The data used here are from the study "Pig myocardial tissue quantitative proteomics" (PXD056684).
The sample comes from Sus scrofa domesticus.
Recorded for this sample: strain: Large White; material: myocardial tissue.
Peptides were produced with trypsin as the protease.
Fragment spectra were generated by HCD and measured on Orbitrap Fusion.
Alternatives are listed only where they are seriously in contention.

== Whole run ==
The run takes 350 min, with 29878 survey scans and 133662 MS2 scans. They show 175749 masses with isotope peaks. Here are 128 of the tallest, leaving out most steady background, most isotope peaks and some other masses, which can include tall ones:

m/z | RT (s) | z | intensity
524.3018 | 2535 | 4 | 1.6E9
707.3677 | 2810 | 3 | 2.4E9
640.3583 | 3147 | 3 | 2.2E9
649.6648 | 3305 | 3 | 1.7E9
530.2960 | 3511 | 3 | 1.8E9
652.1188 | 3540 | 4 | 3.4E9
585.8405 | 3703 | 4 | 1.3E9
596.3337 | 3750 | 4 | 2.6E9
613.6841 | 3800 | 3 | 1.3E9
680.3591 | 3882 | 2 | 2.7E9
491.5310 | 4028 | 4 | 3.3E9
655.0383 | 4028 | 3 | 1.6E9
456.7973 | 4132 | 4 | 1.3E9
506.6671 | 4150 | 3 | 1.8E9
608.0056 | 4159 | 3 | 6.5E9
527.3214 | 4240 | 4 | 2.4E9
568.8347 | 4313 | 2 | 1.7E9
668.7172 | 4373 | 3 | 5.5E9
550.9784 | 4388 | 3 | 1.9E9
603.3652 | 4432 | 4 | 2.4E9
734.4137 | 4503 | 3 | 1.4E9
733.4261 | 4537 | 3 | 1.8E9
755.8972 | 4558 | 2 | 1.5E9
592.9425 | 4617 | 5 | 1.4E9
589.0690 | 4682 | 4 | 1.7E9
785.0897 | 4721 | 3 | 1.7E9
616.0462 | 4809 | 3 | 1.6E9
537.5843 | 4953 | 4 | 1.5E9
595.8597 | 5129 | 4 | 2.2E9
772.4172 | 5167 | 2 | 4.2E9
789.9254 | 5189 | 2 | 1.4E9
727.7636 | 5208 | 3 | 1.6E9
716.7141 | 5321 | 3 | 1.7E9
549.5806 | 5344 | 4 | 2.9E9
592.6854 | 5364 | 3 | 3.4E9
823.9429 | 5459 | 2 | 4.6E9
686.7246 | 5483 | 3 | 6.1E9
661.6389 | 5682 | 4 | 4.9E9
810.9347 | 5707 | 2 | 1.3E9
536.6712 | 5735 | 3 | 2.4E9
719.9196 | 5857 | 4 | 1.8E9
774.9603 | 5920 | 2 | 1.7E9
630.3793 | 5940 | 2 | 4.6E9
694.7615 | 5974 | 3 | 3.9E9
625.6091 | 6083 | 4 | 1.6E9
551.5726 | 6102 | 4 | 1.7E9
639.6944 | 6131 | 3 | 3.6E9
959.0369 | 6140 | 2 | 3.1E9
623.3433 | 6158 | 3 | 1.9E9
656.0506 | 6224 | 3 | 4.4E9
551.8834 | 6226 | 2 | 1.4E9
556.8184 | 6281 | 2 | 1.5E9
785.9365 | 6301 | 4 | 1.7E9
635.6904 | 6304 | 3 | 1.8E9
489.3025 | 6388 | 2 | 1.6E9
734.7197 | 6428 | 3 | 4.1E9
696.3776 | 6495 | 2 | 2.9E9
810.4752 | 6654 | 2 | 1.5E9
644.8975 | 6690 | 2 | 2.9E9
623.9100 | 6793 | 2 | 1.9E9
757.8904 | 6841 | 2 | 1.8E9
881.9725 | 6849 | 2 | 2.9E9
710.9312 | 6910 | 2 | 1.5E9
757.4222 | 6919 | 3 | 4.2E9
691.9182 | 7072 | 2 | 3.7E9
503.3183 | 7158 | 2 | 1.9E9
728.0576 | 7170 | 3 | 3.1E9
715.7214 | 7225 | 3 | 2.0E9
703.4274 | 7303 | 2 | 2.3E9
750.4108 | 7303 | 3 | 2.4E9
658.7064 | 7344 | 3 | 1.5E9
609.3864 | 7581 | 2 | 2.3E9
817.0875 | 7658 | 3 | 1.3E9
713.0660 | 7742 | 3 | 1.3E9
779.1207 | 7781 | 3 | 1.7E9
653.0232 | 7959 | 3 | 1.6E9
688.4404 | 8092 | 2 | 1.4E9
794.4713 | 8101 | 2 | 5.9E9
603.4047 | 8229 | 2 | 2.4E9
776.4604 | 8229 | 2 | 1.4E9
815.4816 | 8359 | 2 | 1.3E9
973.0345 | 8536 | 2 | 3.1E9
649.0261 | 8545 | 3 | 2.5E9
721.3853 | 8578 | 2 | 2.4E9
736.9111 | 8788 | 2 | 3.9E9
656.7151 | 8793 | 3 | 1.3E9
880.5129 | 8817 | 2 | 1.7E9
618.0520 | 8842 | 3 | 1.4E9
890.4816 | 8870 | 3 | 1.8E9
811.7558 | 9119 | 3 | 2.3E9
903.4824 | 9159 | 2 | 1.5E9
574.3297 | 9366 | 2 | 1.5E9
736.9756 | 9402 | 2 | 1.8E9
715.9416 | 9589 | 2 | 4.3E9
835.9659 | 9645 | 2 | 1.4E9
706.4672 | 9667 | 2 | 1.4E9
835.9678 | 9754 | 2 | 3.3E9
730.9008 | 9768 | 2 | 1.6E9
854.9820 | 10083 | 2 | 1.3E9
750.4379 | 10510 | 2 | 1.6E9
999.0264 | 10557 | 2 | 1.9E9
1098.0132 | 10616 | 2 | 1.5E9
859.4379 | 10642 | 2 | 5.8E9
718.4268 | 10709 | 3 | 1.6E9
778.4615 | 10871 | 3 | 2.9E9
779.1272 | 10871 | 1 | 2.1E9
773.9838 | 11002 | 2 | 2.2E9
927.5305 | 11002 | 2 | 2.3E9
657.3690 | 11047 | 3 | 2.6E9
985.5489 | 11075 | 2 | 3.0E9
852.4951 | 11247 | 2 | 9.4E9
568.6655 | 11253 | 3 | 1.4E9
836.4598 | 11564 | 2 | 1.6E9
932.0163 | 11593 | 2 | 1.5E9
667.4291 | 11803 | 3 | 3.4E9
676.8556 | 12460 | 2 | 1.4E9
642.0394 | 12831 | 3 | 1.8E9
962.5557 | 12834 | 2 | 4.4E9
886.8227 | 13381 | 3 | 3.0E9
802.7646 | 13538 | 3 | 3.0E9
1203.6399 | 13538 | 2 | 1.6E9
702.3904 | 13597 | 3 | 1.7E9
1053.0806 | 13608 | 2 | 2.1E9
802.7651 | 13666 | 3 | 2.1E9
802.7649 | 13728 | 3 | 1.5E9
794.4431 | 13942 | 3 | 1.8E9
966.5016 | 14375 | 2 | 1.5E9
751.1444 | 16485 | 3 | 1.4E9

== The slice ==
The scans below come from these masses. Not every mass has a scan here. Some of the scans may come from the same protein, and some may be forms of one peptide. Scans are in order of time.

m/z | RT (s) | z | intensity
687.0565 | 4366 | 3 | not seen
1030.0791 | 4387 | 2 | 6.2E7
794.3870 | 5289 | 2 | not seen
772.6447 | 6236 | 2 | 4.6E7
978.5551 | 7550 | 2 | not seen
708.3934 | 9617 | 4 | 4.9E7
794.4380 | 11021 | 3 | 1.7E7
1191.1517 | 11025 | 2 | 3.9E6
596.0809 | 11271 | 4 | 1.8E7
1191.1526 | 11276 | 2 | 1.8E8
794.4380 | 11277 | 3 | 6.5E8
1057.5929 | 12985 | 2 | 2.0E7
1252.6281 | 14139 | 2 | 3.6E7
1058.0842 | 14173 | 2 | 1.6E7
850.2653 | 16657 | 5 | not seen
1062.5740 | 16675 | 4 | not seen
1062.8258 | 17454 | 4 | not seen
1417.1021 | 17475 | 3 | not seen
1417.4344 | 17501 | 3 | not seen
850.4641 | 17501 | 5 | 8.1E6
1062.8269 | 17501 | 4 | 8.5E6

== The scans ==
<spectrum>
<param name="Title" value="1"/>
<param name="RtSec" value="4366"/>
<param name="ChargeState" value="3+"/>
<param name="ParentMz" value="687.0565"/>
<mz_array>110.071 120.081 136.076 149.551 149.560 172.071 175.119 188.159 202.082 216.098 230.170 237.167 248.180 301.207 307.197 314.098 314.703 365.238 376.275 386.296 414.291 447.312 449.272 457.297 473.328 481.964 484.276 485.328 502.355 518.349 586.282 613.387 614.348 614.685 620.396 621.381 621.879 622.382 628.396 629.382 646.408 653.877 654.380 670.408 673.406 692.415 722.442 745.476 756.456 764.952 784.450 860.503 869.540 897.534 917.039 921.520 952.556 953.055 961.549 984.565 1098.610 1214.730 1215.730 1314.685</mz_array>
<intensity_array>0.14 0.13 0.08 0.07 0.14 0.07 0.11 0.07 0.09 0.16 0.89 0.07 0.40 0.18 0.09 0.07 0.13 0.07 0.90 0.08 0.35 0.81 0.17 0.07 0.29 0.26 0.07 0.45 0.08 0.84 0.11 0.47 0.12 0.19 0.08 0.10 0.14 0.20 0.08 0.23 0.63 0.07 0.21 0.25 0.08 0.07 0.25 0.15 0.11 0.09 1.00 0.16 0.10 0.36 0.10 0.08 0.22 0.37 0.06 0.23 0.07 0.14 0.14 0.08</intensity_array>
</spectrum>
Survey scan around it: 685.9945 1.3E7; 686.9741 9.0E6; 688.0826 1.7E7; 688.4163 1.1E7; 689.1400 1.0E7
Call: (tmt)-AIAQGNLSNTDVQAAK(tmt)
Confidence: very strong, 99%
Source protein: a variant or close relative of Cytochrome b-c1 complex subunit 2, mitochondrial (A0A480ZC83)
Annotation: internal GN (172.071) | internal SN (202.082) | internal NT (216.098) | intact tag (230.170) | b1 (301.207) | y1 (376.275) | a2 (386.296) | b2 (414.291) | y2 (447.312) | b3 (485.328) | y3 (518.349) | b4 (613.387) | y4-18 (628.396) | y4-17 (629.382) | y4 (646.408) | b5 (670.408) | y5 (745.476) | a6 (756.456) | b6 (784.450) | y6 (860.503) | a7 (869.540) | b7 (897.534) | y7 (961.549) | b8 (984.565) | b9 (1098.610) | b11 (1314.685)

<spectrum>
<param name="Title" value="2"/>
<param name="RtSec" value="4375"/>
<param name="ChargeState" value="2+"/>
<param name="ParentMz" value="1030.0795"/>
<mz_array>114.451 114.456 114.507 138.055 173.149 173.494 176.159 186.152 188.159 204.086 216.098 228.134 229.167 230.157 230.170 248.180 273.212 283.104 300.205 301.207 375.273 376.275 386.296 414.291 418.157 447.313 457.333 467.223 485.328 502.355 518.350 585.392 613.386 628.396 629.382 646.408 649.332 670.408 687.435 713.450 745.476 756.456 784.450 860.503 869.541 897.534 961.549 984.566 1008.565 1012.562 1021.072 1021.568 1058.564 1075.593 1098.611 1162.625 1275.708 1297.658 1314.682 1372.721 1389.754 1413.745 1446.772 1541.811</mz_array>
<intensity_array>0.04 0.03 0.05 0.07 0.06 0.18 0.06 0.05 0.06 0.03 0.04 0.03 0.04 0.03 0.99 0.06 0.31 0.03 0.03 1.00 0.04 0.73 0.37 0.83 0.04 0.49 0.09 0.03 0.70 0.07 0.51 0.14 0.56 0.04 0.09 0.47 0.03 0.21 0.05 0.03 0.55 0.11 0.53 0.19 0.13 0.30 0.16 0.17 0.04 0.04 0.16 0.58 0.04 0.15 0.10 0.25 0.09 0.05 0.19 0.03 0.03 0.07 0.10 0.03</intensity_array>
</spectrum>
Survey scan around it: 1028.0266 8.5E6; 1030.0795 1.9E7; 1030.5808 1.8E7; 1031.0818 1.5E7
The same neutral mass as scan 1, in a different charge state and at about the same time. Shared peaks include that scan's b11, y1, y2, y3, y4, y5, y6 and y7.
Call: (tmt)-AIAQGNLSNTDVQAAK(tmt)
Confidence: very strong, 99%
Source protein: a variant or close relative of Cytochrome b-c1 complex subunit 2, mitochondrial (A0A480ZC83)
Annotation: internal NT (216.098) | internal NL (228.134) | intact tag (230.170) | a1 (273.212) | b1 (301.207) | y1 (376.275) | a2 (386.296) | b2 (414.291) | internal SNTD (418.157) | y2 (447.313) | a3 (457.333) | b3 (485.328) | y3 (518.350) | a4 (585.392) | b4 (613.386) | y4-18 (628.396) | y4-17 (629.382) | y4 (646.408) | b5 (670.408) | y5 (745.476) | a6 (756.456) | b6 (784.450) | y6 (860.503) | a7 (869.541) | b7 (897.534) | y7 (961.549) | b8 (984.566) | p-18(2+) (1021.072) | p-17(2+) (1021.568) | y8-17 (1058.564) | y8 (1075.593) | b9 (1098.611) | y9 (1162.625) | y10 (1275.708) | b11-17 (1297.658) | b11 (1314.682) | y11-17 (1372.721) | y11 (1389.754) | b12 (1413.745) | y12 (1446.772) | b13 (1541.811)

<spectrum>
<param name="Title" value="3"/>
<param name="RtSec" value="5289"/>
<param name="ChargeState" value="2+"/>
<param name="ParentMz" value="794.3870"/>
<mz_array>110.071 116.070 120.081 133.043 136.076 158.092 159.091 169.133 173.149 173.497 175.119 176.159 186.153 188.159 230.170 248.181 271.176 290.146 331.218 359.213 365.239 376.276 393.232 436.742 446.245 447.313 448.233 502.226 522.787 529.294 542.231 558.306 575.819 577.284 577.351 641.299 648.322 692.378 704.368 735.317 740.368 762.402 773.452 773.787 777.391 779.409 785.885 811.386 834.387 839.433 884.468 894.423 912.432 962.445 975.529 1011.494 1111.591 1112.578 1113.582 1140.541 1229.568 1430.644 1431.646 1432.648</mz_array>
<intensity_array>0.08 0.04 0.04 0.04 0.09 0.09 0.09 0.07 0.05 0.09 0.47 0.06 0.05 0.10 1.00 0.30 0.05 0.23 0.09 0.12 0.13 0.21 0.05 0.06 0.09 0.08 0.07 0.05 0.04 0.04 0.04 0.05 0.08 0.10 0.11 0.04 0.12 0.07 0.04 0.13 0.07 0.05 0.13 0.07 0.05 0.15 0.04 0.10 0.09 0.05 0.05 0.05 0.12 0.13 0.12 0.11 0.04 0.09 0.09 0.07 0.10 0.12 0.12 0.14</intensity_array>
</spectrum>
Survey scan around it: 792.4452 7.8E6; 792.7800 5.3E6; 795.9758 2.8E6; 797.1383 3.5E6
Call: (tmt)-ESMAYTVEC(cam)LR
Confidence: very strong, 99%
Source protein: Cytochrome b-c1 complex subunit 2, mitochondrial (A0A480ZC83)
Annotation: imm(C(cam)) (133.043) | imm(Y) (136.076) | y1-17 (158.092) | y1 (175.119) | intact tag (230.170) | y2-17 (271.176) | a1 (331.218) | b1 (359.213) | b2 (446.245) | y3 (448.233) | b3 (577.284) | b4 (648.322) | y6 (777.391) | b5 (811.386) | b6-18 (894.423) | b6 (912.432) | b7 (1011.494) | b8 (1140.541) | y10 (1229.568)

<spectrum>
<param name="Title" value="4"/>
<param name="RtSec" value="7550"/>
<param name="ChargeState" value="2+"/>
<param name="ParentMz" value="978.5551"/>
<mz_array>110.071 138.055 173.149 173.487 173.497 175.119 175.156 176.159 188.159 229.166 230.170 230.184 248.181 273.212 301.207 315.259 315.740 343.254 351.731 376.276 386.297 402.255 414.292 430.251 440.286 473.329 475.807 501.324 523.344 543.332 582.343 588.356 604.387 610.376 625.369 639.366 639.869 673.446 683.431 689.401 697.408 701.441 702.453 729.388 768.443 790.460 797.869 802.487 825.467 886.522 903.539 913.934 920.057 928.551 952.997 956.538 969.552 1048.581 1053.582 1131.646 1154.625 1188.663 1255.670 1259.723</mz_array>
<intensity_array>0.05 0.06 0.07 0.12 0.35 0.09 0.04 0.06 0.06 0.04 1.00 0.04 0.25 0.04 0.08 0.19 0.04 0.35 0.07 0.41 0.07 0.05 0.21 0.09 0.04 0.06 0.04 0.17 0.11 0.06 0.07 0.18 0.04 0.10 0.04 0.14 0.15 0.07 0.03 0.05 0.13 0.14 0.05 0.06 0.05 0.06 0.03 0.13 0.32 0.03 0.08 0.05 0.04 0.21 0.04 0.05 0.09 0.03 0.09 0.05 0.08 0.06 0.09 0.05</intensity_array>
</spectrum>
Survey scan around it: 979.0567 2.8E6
Call: (tmt)-LASSLTTK(succ)GASSFK(tmt)
Confidence: strong, 90%
Source protein: Cytochrome b-c1 complex subunit 2, mitochondrial (A0A480ZC83)
Annotation: intact tag (230.170) | a1 (315.259) | b1 (343.254) | y1 (376.276) | a2 (386.297) | b2 (414.292) | a3 (473.329) | b3 (501.324) | y2 (523.344) | b4 (588.356) | y3 (610.376) | a5 (673.446) | b5-18 (683.431) | y4 (697.408) | b5 (701.441) | y5 (768.443) | b6 (802.487) | y6 (825.467) | b7 (903.539) | p-18(2+) (969.552) | y7 (1053.582) | b8 (1131.646) | y8 (1154.625) | b9 (1188.663) | y9 (1255.670)

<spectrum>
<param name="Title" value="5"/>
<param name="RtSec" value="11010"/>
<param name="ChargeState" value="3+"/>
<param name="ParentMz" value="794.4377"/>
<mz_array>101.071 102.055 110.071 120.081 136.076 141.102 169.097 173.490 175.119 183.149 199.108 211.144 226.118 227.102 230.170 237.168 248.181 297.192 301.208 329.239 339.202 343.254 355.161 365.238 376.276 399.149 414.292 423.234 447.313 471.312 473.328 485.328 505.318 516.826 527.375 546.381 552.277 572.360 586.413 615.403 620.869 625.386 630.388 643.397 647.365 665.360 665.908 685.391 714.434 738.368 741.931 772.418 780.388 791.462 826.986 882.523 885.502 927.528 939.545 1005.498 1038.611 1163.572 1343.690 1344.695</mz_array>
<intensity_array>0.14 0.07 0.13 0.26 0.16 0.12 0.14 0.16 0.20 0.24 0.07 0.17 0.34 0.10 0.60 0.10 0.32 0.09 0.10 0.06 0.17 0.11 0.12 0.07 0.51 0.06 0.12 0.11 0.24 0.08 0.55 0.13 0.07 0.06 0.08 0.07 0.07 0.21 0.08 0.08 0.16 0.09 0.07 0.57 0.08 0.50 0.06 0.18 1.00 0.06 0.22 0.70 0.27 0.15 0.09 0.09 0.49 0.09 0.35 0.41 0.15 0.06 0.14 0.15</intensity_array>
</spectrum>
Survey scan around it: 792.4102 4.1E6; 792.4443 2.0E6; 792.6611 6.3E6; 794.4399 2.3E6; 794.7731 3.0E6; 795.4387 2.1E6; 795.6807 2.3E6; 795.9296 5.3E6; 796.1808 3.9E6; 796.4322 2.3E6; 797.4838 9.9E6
Call: (tmt)-ALASAAPAGVPLQPQDLEFTR
Confidence: very strong, 99%
Source protein: Cytochrome b-c1 complex subunit 2, mitochondrial (A0A480ZC83)
Annotation: imm(Q) (101.071) | imm(E) (102.055) | imm(F) (120.081) | y1 (175.119) | internal PAG (226.118) | intact tag (230.170) | b1 (301.208) | internal PLQ (339.202) | b2 (414.292) | y3 (423.234) | b3 (485.328) | y4 (552.277) | b4 (572.360) | a5 (615.403) | b5-18 (625.386) | b5 (643.397) | y5 (665.360) | b6 (714.434) | y6 (780.388) | b8 (882.523) | b9 (939.545) | y8 (1005.498) | b10 (1038.611) | y11 (1343.690) | y11 isotope (1344.695)

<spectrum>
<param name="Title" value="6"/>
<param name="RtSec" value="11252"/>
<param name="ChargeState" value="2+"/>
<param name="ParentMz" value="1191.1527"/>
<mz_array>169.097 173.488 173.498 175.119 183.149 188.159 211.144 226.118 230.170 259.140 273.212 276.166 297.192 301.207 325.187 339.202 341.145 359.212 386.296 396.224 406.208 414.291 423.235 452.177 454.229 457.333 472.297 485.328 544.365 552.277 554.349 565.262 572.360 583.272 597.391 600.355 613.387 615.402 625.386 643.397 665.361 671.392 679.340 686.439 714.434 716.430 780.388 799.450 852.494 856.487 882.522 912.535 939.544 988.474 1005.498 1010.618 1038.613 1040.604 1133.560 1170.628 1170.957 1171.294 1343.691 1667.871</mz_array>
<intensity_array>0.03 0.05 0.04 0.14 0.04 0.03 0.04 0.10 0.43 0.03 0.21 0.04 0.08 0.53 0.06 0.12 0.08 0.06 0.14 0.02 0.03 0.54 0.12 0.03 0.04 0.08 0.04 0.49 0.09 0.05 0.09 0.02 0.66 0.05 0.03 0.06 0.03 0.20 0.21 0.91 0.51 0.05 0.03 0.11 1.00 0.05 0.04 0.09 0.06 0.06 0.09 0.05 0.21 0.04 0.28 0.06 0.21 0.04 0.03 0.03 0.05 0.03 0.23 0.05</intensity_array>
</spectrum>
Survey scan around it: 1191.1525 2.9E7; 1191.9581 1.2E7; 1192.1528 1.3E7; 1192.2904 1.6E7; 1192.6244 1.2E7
Same neutral mass as scan 5, in a different charge state, but 4 min later. Shared peaks include that scan's b10, y1, y3, y4, y5, y6, y8 and y11.
Call: (tmt)-ALASAAPAGVPLQPQDLEFTR
Confidence: very strong, 99%
Source protein: Cytochrome b-c1 complex subunit 2, mitochondrial (A0A480ZC83)
Annotation: internal AP (169.097) | y1 (175.119) | internal PL-28 (183.149) | internal PL (211.144) | internal QP (226.118) | intact tag (230.170) | y2-17 (259.140) | a1 (273.212) | y2 (276.166) | b1 (301.207) | internal PAGV (325.187) | internal PLQ (339.202) | internal PQD (341.145) | a2 (386.296) | y3-17 (406.208) | b2 (414.291) | y3 (423.235) | internal PQDL (454.229) | a3 (457.333) | b3 (485.328) | a4 (544.365) | y4 (552.277) | b4-18 (554.349) | b4 (572.360) | internal PQDLE (583.272) | a5 (615.402) | b5-18 (625.386) | b5 (643.397) | y5 (665.361) | internal PLQPQD (679.340) | a6 (686.439) | b6 (714.434) | y6 (780.388) | b8 (882.522) | b9 (939.544) | y8-17 (988.474) | y8 (1005.498) | a10 (1010.618) | b10 (1038.613) | y9 (1133.560) | y11 (1343.691) | y15 (1667.871)
Another precursor seems to contribute: (tmt)-ELQAQLQEQQVQVEM(ox)DMSK(tmt)PDLTAALR (3+, m/z 1191.96): b2 (472.297) | b3 (600.355) | b4 (671.392) | b5 (799.450) | y8 (856.487) | b6 (912.535)

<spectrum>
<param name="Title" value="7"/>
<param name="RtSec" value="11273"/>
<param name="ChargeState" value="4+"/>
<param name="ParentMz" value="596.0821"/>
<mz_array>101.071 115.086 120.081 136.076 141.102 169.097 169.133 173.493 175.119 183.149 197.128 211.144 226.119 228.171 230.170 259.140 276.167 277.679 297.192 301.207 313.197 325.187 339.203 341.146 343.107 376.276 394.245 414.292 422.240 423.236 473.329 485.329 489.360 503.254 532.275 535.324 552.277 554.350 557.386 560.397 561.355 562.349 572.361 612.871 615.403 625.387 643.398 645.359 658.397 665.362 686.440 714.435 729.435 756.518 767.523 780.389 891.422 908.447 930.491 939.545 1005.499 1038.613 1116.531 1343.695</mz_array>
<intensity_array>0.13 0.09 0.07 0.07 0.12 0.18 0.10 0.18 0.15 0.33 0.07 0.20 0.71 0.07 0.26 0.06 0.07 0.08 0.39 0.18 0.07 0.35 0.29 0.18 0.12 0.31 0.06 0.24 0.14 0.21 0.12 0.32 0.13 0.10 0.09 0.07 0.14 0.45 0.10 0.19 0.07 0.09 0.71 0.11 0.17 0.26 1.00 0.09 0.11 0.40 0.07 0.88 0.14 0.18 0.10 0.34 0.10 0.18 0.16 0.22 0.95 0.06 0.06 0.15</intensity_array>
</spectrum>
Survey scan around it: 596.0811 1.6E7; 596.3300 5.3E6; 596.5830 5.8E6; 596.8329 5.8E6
Same neutral mass as scan 5, at another charge, but 4 min later. The peaks in common include scan 5's b10, y1, y3, y4, y5, y6, y8 and y11.
Call: (tmt)-ALASAAPAGVPLQPQDLEFTR
Confidence: very strong, 99%
Source protein: Cytochrome b-c1 complex subunit 2, mitochondrial (A0A480ZC83)
Annotation: imm(Q) (101.071) | imm(F) (120.081) | internal AP-28 (141.102) | internal AP (169.097) | internal VP-28 (169.133) | y1 (175.119) | internal PL-28 (183.149) | internal VP (197.128) | internal PL (211.144) | internal QP (226.119) | intact tag (230.170) | y2-17 (259.140) | y2 (276.167) | b1 (301.207) | internal PAGV (325.187) | internal PLQ (339.203) | internal PQD (341.146) | b2 (414.292) | internal PAGVP (422.240) | y3 (423.236) | b3 (485.329) | y8(2+) (503.254) | internal PAGVPL (535.324) | y4 (552.277) | b4-18 (554.350) | b4 (572.361) | a5 (615.403) | b5-18 (625.387) | b5 (643.398) | y5 (665.362) | a6 (686.440) | b6 (714.435) | y6 (780.389) | y7-17 (891.422) | y7 (908.447) | b9 (939.545) | y8 (1005.499) | b10 (1038.613) | y9-17 (1116.531) | y11 (1343.695)

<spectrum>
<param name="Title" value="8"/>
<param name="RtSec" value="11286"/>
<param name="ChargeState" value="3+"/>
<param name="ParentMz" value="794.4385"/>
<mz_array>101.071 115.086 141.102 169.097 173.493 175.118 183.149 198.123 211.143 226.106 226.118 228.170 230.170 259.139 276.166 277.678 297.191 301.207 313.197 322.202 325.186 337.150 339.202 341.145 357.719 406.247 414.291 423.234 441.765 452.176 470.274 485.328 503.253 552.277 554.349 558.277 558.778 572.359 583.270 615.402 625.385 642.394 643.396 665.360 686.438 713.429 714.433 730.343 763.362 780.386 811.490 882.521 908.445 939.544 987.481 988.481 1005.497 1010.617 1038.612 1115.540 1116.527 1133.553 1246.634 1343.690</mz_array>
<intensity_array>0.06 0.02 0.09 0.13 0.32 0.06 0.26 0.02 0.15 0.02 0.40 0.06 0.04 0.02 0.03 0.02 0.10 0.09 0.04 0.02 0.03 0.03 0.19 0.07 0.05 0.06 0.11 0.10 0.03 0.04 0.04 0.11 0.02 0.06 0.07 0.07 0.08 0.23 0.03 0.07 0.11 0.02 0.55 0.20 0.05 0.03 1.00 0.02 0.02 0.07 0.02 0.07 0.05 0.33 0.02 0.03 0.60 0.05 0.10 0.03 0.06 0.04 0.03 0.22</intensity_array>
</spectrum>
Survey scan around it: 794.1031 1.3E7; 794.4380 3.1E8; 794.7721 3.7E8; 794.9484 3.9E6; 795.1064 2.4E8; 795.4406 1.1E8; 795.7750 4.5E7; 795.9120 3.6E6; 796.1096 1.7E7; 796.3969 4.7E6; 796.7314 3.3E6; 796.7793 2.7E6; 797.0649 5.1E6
Same precursor as scan 5, but 5 min later. Recurring here: scan 5's b10, y1, y3, y4, y5, y6, y8 and y11.
Call: (tmt)-ALASAAPAGVPLQPQDLEFTR
Confidence: very strong, 99%
Source protein: Cytochrome b-c1 complex subunit 2, mitochondrial (A0A480ZC83)
Annotation: imm(Q) (101.071) | internal AP-28 (141.102) | internal AP (169.097) | y1 (175.118) | internal PL-28 (183.149) | internal QP-28 (198.123) | internal PL (211.143) | internal QP (226.118) | intact tag (230.170) | y2-17 (259.139) | y2 (276.166) | b1 (301.207) | internal PAGV (325.186) | internal PLQ (339.202) | internal PQD (341.145) | b2 (414.291) | y3 (423.234) | b3 (485.328) | y8(2+) (503.253) | y4 (552.277) | b4-18 (554.349) | y9-18(2+) (558.277) | y9-18(2+) isotope (558.778) | b4 (572.359) | internal PQDLE (583.270) | a5 (615.402) | b5-18 (625.385) | b5 (643.396) | y5 (665.360) | a6 (686.438) | b6 (714.433) | internal PQDLEF (730.343) | y6-17 (763.362) | y6 (780.386) | b7 (811.490) | b8 (882.521) | y7 (908.445) | b9 (939.544) | y8-18 (987.481) | y8 (1005.497) | a10 (1010.617) | b10 (1038.612) | y9-18 (1115.540) | y9-17 (1116.527) | y9 (1133.553) | y10 (1246.634) | y11 (1343.690)

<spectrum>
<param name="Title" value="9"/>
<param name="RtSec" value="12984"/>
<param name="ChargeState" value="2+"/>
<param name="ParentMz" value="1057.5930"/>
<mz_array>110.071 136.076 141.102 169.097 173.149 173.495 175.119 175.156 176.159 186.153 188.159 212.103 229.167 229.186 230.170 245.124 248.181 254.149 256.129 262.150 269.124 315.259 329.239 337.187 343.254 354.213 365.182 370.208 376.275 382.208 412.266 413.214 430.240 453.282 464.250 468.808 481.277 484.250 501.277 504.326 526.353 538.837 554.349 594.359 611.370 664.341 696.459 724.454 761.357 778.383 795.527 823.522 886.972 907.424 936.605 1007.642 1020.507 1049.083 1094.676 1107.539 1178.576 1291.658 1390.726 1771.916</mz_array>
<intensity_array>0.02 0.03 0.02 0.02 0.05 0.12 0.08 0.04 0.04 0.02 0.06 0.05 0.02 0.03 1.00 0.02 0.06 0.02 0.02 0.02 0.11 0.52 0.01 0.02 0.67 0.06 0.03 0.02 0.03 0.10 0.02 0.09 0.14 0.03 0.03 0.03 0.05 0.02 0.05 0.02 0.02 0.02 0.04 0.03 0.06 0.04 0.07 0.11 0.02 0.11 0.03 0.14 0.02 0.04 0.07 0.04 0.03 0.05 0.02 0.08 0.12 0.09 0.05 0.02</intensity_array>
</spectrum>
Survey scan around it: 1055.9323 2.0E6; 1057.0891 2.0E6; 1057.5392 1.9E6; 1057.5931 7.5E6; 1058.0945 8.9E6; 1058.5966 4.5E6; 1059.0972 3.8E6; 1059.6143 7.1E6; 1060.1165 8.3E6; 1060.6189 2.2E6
Call: (tmt)-LPNGLVIASLENYAPASR
Confidence: very strong, 99%
Source protein: Cytochrome b-c1 complex subunit 2, mitochondrial (A0A480ZC83)
Annotation: imm(Y) (136.076) | internal AP-28 (141.102) | internal AP (169.097) | y1 (175.119) | internal PN (212.103) | intact tag (230.170) | y2-17 (245.124) | internal PAS (256.129) | y2 (262.150) | internal PNG (269.124) | a1 (315.259) | b1 (343.254) | internal PNGL (382.208) | y4-17 (413.214) | y4 (430.240) | internal PNGLV (481.277) | y5-17 (484.250) | y5 (501.277) | a3 (526.353) | b3 (554.349) | internal PNGLVI (594.359) | b4 (611.370) | y6 (664.341) | a5 (696.459) | b5 (724.454) | y7-17 (761.357) | y7 (778.383) | a6 (795.527) | b6 (823.522) | y8 (907.424) | b7 (936.605) | b8 (1007.642) | y9 (1020.507) | p-17(2+) (1049.083) | b9 (1094.676) | y10 (1107.539) | y11 (1178.576) | y12 (1291.658) | y13 (1390.726) | y17 (1771.916)

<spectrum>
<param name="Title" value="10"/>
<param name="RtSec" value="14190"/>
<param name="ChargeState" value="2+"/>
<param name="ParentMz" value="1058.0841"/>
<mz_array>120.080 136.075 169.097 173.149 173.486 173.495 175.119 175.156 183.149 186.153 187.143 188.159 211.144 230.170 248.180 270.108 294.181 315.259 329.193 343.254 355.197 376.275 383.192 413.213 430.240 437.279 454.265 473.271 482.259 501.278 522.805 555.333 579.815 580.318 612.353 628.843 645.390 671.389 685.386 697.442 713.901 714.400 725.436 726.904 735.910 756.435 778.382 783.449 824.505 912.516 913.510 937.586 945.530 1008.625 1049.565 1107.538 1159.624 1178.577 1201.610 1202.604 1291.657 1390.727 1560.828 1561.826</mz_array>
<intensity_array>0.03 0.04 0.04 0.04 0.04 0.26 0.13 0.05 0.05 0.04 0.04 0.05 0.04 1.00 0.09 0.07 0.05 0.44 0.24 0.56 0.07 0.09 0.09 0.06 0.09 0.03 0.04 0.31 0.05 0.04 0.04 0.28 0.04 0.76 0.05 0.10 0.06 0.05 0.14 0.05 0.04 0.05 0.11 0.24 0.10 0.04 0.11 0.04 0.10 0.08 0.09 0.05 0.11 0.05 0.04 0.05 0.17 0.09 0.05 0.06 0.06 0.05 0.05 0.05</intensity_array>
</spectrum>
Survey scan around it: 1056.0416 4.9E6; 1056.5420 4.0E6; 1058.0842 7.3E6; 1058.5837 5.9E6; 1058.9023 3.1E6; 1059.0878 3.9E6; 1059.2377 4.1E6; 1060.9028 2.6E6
Relative to scan 9, the neutral mass is about 0.98 Da heavier. The peaks in common include scan 9's y1, y4, y5, y7, y10, y11, y12 and y13. Shifted by that mass: scan 9's b3 to 555.333, b4 to 612.353, b5 to 725.436, b6 to 824.505, b7 to 937.586.
Call: (tmt)-LPN(deam)GLVIASLENYAPASR
Confidence: very strong, 98%
Source protein: Cytochrome b-c1 complex subunit 2, mitochondrial (A0A480ZC83)
Annotation: imm(Y) (136.075) | y1 (175.119) | intact tag (230.170) | internal PN(deam)G (270.108) | a1 (315.259) | b1 (343.254) | internal PN(deam)GL (383.192) | y4-17 (413.213) | y4 (430.240) | internal PN(deam)GLV (482.259) | y5 (501.278) | b3 (555.333) | b4 (612.353) | a5 (697.442) | b5 (725.436) | y7 (778.382) | b6 (824.505) | b7 (937.586) | b8 (1008.625) | p-17(2+) (1049.565) | y10 (1107.538) | y11 (1178.577) | y12 (1291.657) | y13 (1390.727) | y15 (1560.828) | y15 isotope (1561.826)

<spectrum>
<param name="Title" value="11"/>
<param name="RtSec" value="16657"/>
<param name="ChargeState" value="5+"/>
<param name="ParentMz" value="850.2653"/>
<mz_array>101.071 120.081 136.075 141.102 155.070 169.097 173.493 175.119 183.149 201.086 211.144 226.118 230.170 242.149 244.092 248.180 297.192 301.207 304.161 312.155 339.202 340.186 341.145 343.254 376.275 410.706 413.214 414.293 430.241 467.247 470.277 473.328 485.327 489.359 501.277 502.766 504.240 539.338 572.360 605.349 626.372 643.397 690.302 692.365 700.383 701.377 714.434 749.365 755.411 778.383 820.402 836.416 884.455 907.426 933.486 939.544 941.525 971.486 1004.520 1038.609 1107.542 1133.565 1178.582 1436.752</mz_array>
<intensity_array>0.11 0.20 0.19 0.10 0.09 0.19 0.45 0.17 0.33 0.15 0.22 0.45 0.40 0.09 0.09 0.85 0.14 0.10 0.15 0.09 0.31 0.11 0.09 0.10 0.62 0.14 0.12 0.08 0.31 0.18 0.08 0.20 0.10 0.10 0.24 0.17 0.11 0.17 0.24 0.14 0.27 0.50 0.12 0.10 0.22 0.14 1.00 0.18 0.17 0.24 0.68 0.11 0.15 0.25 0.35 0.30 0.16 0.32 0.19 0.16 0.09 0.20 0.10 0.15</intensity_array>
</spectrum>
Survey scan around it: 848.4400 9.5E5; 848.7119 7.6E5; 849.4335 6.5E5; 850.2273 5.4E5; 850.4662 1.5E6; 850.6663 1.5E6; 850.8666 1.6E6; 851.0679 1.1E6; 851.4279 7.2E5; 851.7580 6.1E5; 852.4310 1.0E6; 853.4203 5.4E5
Against scan 7, this peptide measures about 1865.99 Da heavier. Shared peaks include scan 7's b2, b3, b4, b5, b6, b9, b10 and y1.
Call: (tmt)-ALASAAPAGVPLQPQDLEFTRLPNGLVIASLENYAPASR
Confidence: strong, 90%
Source protein: Cytochrome b-c1 complex subunit 2, mitochondrial (A0A480ZC83)
Annotation: imm(Q) (101.071) | imm(F) (120.081) | imm(Y) (136.075) | y1 (175.119) | internal PAG (226.118) | intact tag (230.170) | b1 (301.207) | internal PLQ (339.202) | internal PQD (341.145) | y4-17 (413.214) | b2 (414.293) | y4 (430.241) | b3 (485.327) | y5 (501.277) | b4 (572.360) | b5 (643.397) | b6 (714.434) | y7 (778.383) | y8 (907.426) | b9 (939.544) | b10 (1038.609) | y10 (1107.542) | y11 (1178.582)
Another precursor seems to contribute: (tmt)-AAFDDAIAELDTLSEESYK(tmt) (3+, m/z 849.44): y1 (376.275) | y2 (539.338) | y3 (626.372) | b5 (749.365) | y4 (755.411) | b6 (820.402) | y5 (884.455) | b7 (933.486) | y6 (971.486) | b8 (1004.520) | b9 (1133.565)

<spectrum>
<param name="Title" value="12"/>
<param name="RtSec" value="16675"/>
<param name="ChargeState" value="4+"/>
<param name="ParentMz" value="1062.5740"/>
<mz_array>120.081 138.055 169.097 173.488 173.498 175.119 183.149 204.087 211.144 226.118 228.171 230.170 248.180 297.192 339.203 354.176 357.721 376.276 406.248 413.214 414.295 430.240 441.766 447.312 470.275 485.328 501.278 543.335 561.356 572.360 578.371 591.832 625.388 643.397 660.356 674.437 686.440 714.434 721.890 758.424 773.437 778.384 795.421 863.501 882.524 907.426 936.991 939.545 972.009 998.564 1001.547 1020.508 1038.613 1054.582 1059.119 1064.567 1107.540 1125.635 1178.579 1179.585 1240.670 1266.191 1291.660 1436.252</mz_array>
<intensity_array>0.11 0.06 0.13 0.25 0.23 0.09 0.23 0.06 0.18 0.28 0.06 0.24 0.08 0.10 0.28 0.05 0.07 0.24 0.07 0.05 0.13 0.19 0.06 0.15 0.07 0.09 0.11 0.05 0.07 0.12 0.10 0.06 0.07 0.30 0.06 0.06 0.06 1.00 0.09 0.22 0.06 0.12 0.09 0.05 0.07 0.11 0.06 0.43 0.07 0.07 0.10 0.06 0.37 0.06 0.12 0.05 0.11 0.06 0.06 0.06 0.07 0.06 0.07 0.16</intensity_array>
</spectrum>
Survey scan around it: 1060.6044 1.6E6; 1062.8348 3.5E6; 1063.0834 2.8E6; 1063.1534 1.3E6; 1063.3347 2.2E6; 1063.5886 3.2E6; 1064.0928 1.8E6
The same neutral mass as scan 11, at another charge and at about the same time. Recurring here: scan 11's b10, y1, y4, y5, y7, y8, y10 and y11.
Call: (tmt)-ALASAAPAGVPLQPQDLEFTRLPNGLVIASLENYAPASR
Confidence: strong, 90%
Source protein: Cytochrome b-c1 complex subunit 2, mitochondrial (A0A480ZC83)
Annotation: imm(F) (120.081) | internal AP (169.097) | y1 (175.119) | internal PL-28 (183.149) | internal PL (211.144) | internal QP (226.118) | intact tag (230.170) | internal PLQ (339.203) | internal QPQ (354.176) | y4-17 (413.214) | b2 (414.295) | y4 (430.240) | b3 (485.328) | y5 (501.278) | b4 (572.360) | b5-18 (625.388) | b5 (643.397) | a6 (686.440) | b6 (714.434) | y7 (778.384) | b8 (882.524) | y8 (907.426) | b9 (939.545) | y9 (1020.508) | b10 (1038.613) | y10 (1107.540) | y11 (1178.579) | y11 isotope (1179.585) | y23(2+) (1266.191) | y12 (1291.660) | y26(2+) (1436.252)

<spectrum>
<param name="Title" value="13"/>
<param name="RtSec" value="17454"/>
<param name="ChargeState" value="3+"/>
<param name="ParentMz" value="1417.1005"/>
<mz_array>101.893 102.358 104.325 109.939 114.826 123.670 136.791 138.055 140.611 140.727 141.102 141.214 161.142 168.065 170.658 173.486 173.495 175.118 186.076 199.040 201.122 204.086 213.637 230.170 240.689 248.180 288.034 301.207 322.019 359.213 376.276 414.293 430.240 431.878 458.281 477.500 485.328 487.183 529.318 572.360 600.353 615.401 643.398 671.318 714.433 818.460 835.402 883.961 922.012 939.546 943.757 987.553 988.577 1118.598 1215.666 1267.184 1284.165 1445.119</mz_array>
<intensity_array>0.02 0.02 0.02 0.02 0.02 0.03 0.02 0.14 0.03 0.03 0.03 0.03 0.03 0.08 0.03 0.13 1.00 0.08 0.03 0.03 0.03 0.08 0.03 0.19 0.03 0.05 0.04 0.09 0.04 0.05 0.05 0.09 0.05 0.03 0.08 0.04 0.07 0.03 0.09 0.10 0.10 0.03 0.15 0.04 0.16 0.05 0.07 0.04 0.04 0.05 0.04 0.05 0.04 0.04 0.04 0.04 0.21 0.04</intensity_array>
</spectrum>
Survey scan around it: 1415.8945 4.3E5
Call: (tmt)-ALASAAPAGVPLQPQDLEFTRLPN(deam)GLVIASLENYAPASR via the M+1 peak
Confidence: weak, 45%
Other possibilities: (tmt)-ALASAAPAGVPLQPQDLEFTRLPNGLVIASLEN(deam)YAPASR via the M+1 peak (very weak, 5%)
Source protein: Cytochrome b-c1 complex subunit 2, mitochondrial (A0A480ZC83), if the peptide is right
Annotation for the first candidate: y1 (175.118) | intact tag (230.170) | b1 (301.207) | b2 (414.293) | y4 (430.240) | b3 (485.328) | b4 (572.360) | a5 (615.401) | b5 (643.398) | b6 (714.433) | b9 (939.546)

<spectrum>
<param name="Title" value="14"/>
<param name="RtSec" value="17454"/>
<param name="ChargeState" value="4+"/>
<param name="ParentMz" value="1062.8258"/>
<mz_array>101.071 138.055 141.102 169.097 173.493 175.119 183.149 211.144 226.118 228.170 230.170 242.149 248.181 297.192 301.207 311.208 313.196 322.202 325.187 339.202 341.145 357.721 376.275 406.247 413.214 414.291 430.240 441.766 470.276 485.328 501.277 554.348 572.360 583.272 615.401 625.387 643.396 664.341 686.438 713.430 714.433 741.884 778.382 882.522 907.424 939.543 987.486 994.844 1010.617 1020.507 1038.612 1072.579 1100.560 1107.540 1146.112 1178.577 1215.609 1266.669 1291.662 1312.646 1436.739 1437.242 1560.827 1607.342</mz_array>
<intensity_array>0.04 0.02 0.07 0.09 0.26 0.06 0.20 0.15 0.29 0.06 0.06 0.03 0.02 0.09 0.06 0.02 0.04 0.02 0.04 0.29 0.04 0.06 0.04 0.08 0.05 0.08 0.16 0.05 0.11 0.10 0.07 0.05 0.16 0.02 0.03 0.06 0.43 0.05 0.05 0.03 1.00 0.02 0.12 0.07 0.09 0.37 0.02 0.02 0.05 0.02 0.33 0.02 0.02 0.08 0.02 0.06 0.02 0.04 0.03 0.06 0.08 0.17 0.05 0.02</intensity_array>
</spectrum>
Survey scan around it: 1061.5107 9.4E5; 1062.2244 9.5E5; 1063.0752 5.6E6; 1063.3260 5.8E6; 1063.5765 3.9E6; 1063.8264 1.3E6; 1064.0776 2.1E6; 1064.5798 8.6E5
Against scan 11, this peptide measures about 0.98 Da heavier. The peaks in common include that scan's b10, y1, y4, y5, y7, y8, y10 and y11.
Call: (tmt)-ALASAAPAGVPLQPQDLEFTRLPN(deam)GLVIASLENYAPASR
Confidence: strong, 90%
Source protein: Cytochrome b-c1 complex subunit 2, mitochondrial (A0A480ZC83)
Annotation: imm(Q) (101.071) | internal AP-28 (141.102) | internal AP (169.097) | y1 (175.119) | internal PL-28 (183.149) | internal PL (211.144) | internal QP (226.118) | intact tag (230.170) | internal LQ (242.149) | b1 (301.207) | internal PAGV (325.187) | internal PLQ (339.202) | internal PQD (341.145) | y4-17 (413.214) | b2 (414.291) | y4 (430.240) | b3 (485.328) | y5 (501.277) | b4-18 (554.348) | b4 (572.360) | internal PQDLE (583.272) | a5 (615.401) | b5-18 (625.387) | b5 (643.396) | y6 (664.341) | a6 (686.438) | b6 (714.433) | y7 (778.382) | b8 (882.522) | y8 (907.424) | b9 (939.543) | a10 (1010.617) | y9 (1020.507) | b10 (1038.612) | y10 (1107.540) | y11 (1178.577) | y23(2+) (1266.669) | y12 (1291.662) | y26(2+) (1436.739) | y26(2+) isotope (1437.242) | y15 (1560.827)

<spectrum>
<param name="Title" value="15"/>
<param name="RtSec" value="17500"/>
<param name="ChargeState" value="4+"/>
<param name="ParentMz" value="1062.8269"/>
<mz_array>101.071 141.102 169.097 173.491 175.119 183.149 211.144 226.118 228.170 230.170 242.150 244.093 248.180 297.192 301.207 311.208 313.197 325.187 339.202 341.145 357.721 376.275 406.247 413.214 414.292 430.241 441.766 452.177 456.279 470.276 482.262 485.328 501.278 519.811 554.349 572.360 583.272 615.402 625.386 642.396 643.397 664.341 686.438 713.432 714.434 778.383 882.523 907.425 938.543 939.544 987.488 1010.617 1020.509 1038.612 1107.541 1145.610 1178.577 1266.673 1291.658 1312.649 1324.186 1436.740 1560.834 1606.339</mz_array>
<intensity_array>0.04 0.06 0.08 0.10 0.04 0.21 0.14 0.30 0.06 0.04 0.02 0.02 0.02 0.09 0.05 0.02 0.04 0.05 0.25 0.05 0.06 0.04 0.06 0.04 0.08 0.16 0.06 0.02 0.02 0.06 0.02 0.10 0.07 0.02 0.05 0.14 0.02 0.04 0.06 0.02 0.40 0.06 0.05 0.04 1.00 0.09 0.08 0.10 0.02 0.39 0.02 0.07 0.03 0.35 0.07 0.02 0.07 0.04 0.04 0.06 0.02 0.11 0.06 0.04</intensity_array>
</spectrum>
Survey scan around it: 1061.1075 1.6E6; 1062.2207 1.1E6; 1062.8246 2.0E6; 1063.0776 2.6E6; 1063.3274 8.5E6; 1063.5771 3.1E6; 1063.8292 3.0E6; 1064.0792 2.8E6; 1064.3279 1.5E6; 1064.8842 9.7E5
The same precursor as scan 14. The peaks in common include scan 14's y8, y9, y10, y11, y12, y15, y23(2+) and y26(2+).
Call: (tmt)-ALASAAPAGVPLQPQDLEFTRLPN(deam)GLVIASLENYAPASR
Confidence: strong, 90%
Source protein: Cytochrome b-c1 complex subunit 2, mitochondrial (A0A480ZC83)
Annotation: imm(Q) (101.071) | internal AP-28 (141.102) | internal AP (169.097) | y1 (175.119) | internal PL-28 (183.149) | internal PL (211.144) | internal QP (226.118) | intact tag (230.170) | internal LQ (242.150) | internal QD (244.093) | b1 (301.207) | internal PAGV (325.187) | internal PLQ (339.202) | internal PQD (341.145) | y4-17 (413.214) | b2 (414.292) | y4 (430.241) | internal PN(deam)GLV (482.262) | b3 (485.328) | y5 (501.278) | b4-18 (554.349) | b4 (572.360) | internal PQDLE (583.272) | a5 (615.402) | b5-18 (625.386) | b5 (643.397) | y6 (664.341) | a6 (686.438) | b6 (714.434) | y7 (778.383) | b8 (882.523) | y8 (907.425) | b9 (939.544) | a10 (1010.617) | y9 (1020.509) | b10 (1038.612) | y10 (1107.541) | y21(2+) (1145.610) | y11 (1178.577) | y23(2+) (1266.673) | y12 (1291.658) | y24(2+) (1324.186) | y26(2+) (1436.740) | y15 (1560.834)

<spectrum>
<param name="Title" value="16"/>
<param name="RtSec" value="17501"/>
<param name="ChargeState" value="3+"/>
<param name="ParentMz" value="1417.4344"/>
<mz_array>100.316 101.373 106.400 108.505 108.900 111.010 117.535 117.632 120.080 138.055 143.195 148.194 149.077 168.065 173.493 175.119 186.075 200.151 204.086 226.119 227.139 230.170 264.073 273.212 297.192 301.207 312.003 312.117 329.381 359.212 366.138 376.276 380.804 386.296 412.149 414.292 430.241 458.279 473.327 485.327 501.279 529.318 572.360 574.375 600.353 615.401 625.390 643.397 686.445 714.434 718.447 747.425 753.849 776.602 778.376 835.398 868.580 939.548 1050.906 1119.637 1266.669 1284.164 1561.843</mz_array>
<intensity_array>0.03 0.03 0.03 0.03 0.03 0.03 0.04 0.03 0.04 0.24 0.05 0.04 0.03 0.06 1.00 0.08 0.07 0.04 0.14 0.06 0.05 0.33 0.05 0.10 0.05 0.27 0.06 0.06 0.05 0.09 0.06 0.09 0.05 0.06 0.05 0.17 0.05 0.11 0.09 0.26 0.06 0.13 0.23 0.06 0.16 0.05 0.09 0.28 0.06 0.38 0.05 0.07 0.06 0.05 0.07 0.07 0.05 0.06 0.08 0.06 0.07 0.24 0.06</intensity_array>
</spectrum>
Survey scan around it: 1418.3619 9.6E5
Call: (tmt)-ALASAAPAGVPLQPQDLEFTRLPN(deam)GLVIASLENYAPASR via the M+2 peak
Confidence: strong, 85%
Source protein: Cytochrome b-c1 complex subunit 2, mitochondrial (A0A480ZC83)
Annotation: imm(F) (120.080) | y1 (175.119) | internal PAG (226.119) | intact tag (230.170) | a1 (273.212) | b1 (301.207) | a2 (386.296) | b2 (414.292) | y4 (430.241) | b3 (485.327) | y5 (501.279) | b4 (572.360) | a5 (615.401) | b5-18 (625.390) | b5 (643.397) | b6 (714.434) | y7 (778.376) | b9 (939.548) | y23(2+) (1266.669)

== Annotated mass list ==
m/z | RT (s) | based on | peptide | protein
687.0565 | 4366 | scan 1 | (tmt)-AIAQGNLSNTDVQAAK(tmt) | a variant or close relative of Cytochrome b-c1 complex subunit 2, mitochondrial (A0A480ZC83)
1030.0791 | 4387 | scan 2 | (tmt)-AIAQGNLSNTDVQAAK(tmt) | a variant or close relative of Cytochrome b-c1 complex subunit 2, mitochondrial (A0A480ZC83)
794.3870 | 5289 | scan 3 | (tmt)-ESMAYTVEC(cam)LR | Cytochrome b-c1 complex subunit 2, mitochondrial (A0A480ZC83)
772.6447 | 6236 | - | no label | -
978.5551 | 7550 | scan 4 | (tmt)-LASSLTTK(succ)GASSFK(tmt) | Cytochrome b-c1 complex subunit 2, mitochondrial (A0A480ZC83)
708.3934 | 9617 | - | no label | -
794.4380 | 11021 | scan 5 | (tmt)-ALASAAPAGVPLQPQDLEFTR | Cytochrome b-c1 complex subunit 2, mitochondrial (A0A480ZC83)
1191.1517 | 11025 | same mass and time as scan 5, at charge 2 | (tmt)-ALASAAPAGVPLQPQDLEFTR | Cytochrome b-c1 complex subunit 2, mitochondrial (A0A480ZC83)
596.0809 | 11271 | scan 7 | (tmt)-ALASAAPAGVPLQPQDLEFTR | Cytochrome b-c1 complex subunit 2, mitochondrial (A0A480ZC83)
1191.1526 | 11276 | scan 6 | (tmt)-ALASAAPAGVPLQPQDLEFTR | Cytochrome b-c1 complex subunit 2, mitochondrial (A0A480ZC83)
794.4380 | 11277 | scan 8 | (tmt)-ALASAAPAGVPLQPQDLEFTR | Cytochrome b-c1 complex subunit 2, mitochondrial (A0A480ZC83)
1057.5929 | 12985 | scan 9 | (tmt)-LPNGLVIASLENYAPASR | Cytochrome b-c1 complex subunit 2, mitochondrial (A0A480ZC83)
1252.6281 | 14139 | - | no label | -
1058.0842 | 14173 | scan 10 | (tmt)-LPN(deam)GLVIASLENYAPASR | Cytochrome b-c1 complex subunit 2, mitochondrial (A0A480ZC83)
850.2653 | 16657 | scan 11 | (tmt)-ALASAAPAGVPLQPQDLEFTRLPNGLVIASLENYAPASR | Cytochrome b-c1 complex subunit 2, mitochondrial (A0A480ZC83)
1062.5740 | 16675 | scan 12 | (tmt)-ALASAAPAGVPLQPQDLEFTRLPNGLVIASLENYAPASR | Cytochrome b-c1 complex subunit 2, mitochondrial (A0A480ZC83)
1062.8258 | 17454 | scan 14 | (tmt)-ALASAAPAGVPLQPQDLEFTRLPN(deam)GLVIASLENYAPASR | Cytochrome b-c1 complex subunit 2, mitochondrial (A0A480ZC83)
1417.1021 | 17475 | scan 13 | (tmt)-ALASAAPAGVPLQPQDLEFTRLPN(deam)GLVIASLENYAPASR via the M+1 peak (only a guess) | Cytochrome b-c1 complex subunit 2, mitochondrial (A0A480ZC83), if the peptide is right
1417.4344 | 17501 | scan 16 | (tmt)-ALASAAPAGVPLQPQDLEFTRLPN(deam)GLVIASLENYAPASR via the M+2 peak | Cytochrome b-c1 complex subunit 2, mitochondrial (A0A480ZC83)
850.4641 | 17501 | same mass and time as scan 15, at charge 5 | (tmt)-ALASAAPAGVPLQPQDLEFTRLPN(deam)GLVIASLENYAPASR | Cytochrome b-c1 complex subunit 2, mitochondrial (A0A480ZC83)
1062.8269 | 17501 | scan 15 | (tmt)-ALASAAPAGVPLQPQDLEFTRLPN(deam)GLVIASLENYAPASR | Cytochrome b-c1 complex subunit 2, mitochondrial (A0A480ZC83)

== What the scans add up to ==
- Scans 1, 2, 3, 4, 5, 6, 7, 8, 9, 10, 11, 12, 14, 15 and 16: 6 peptides of Cytochrome b-c1 complex subunit 2, mitochondrial (A0A480ZC83) or of its close relatives. Scan 13 may belong here too.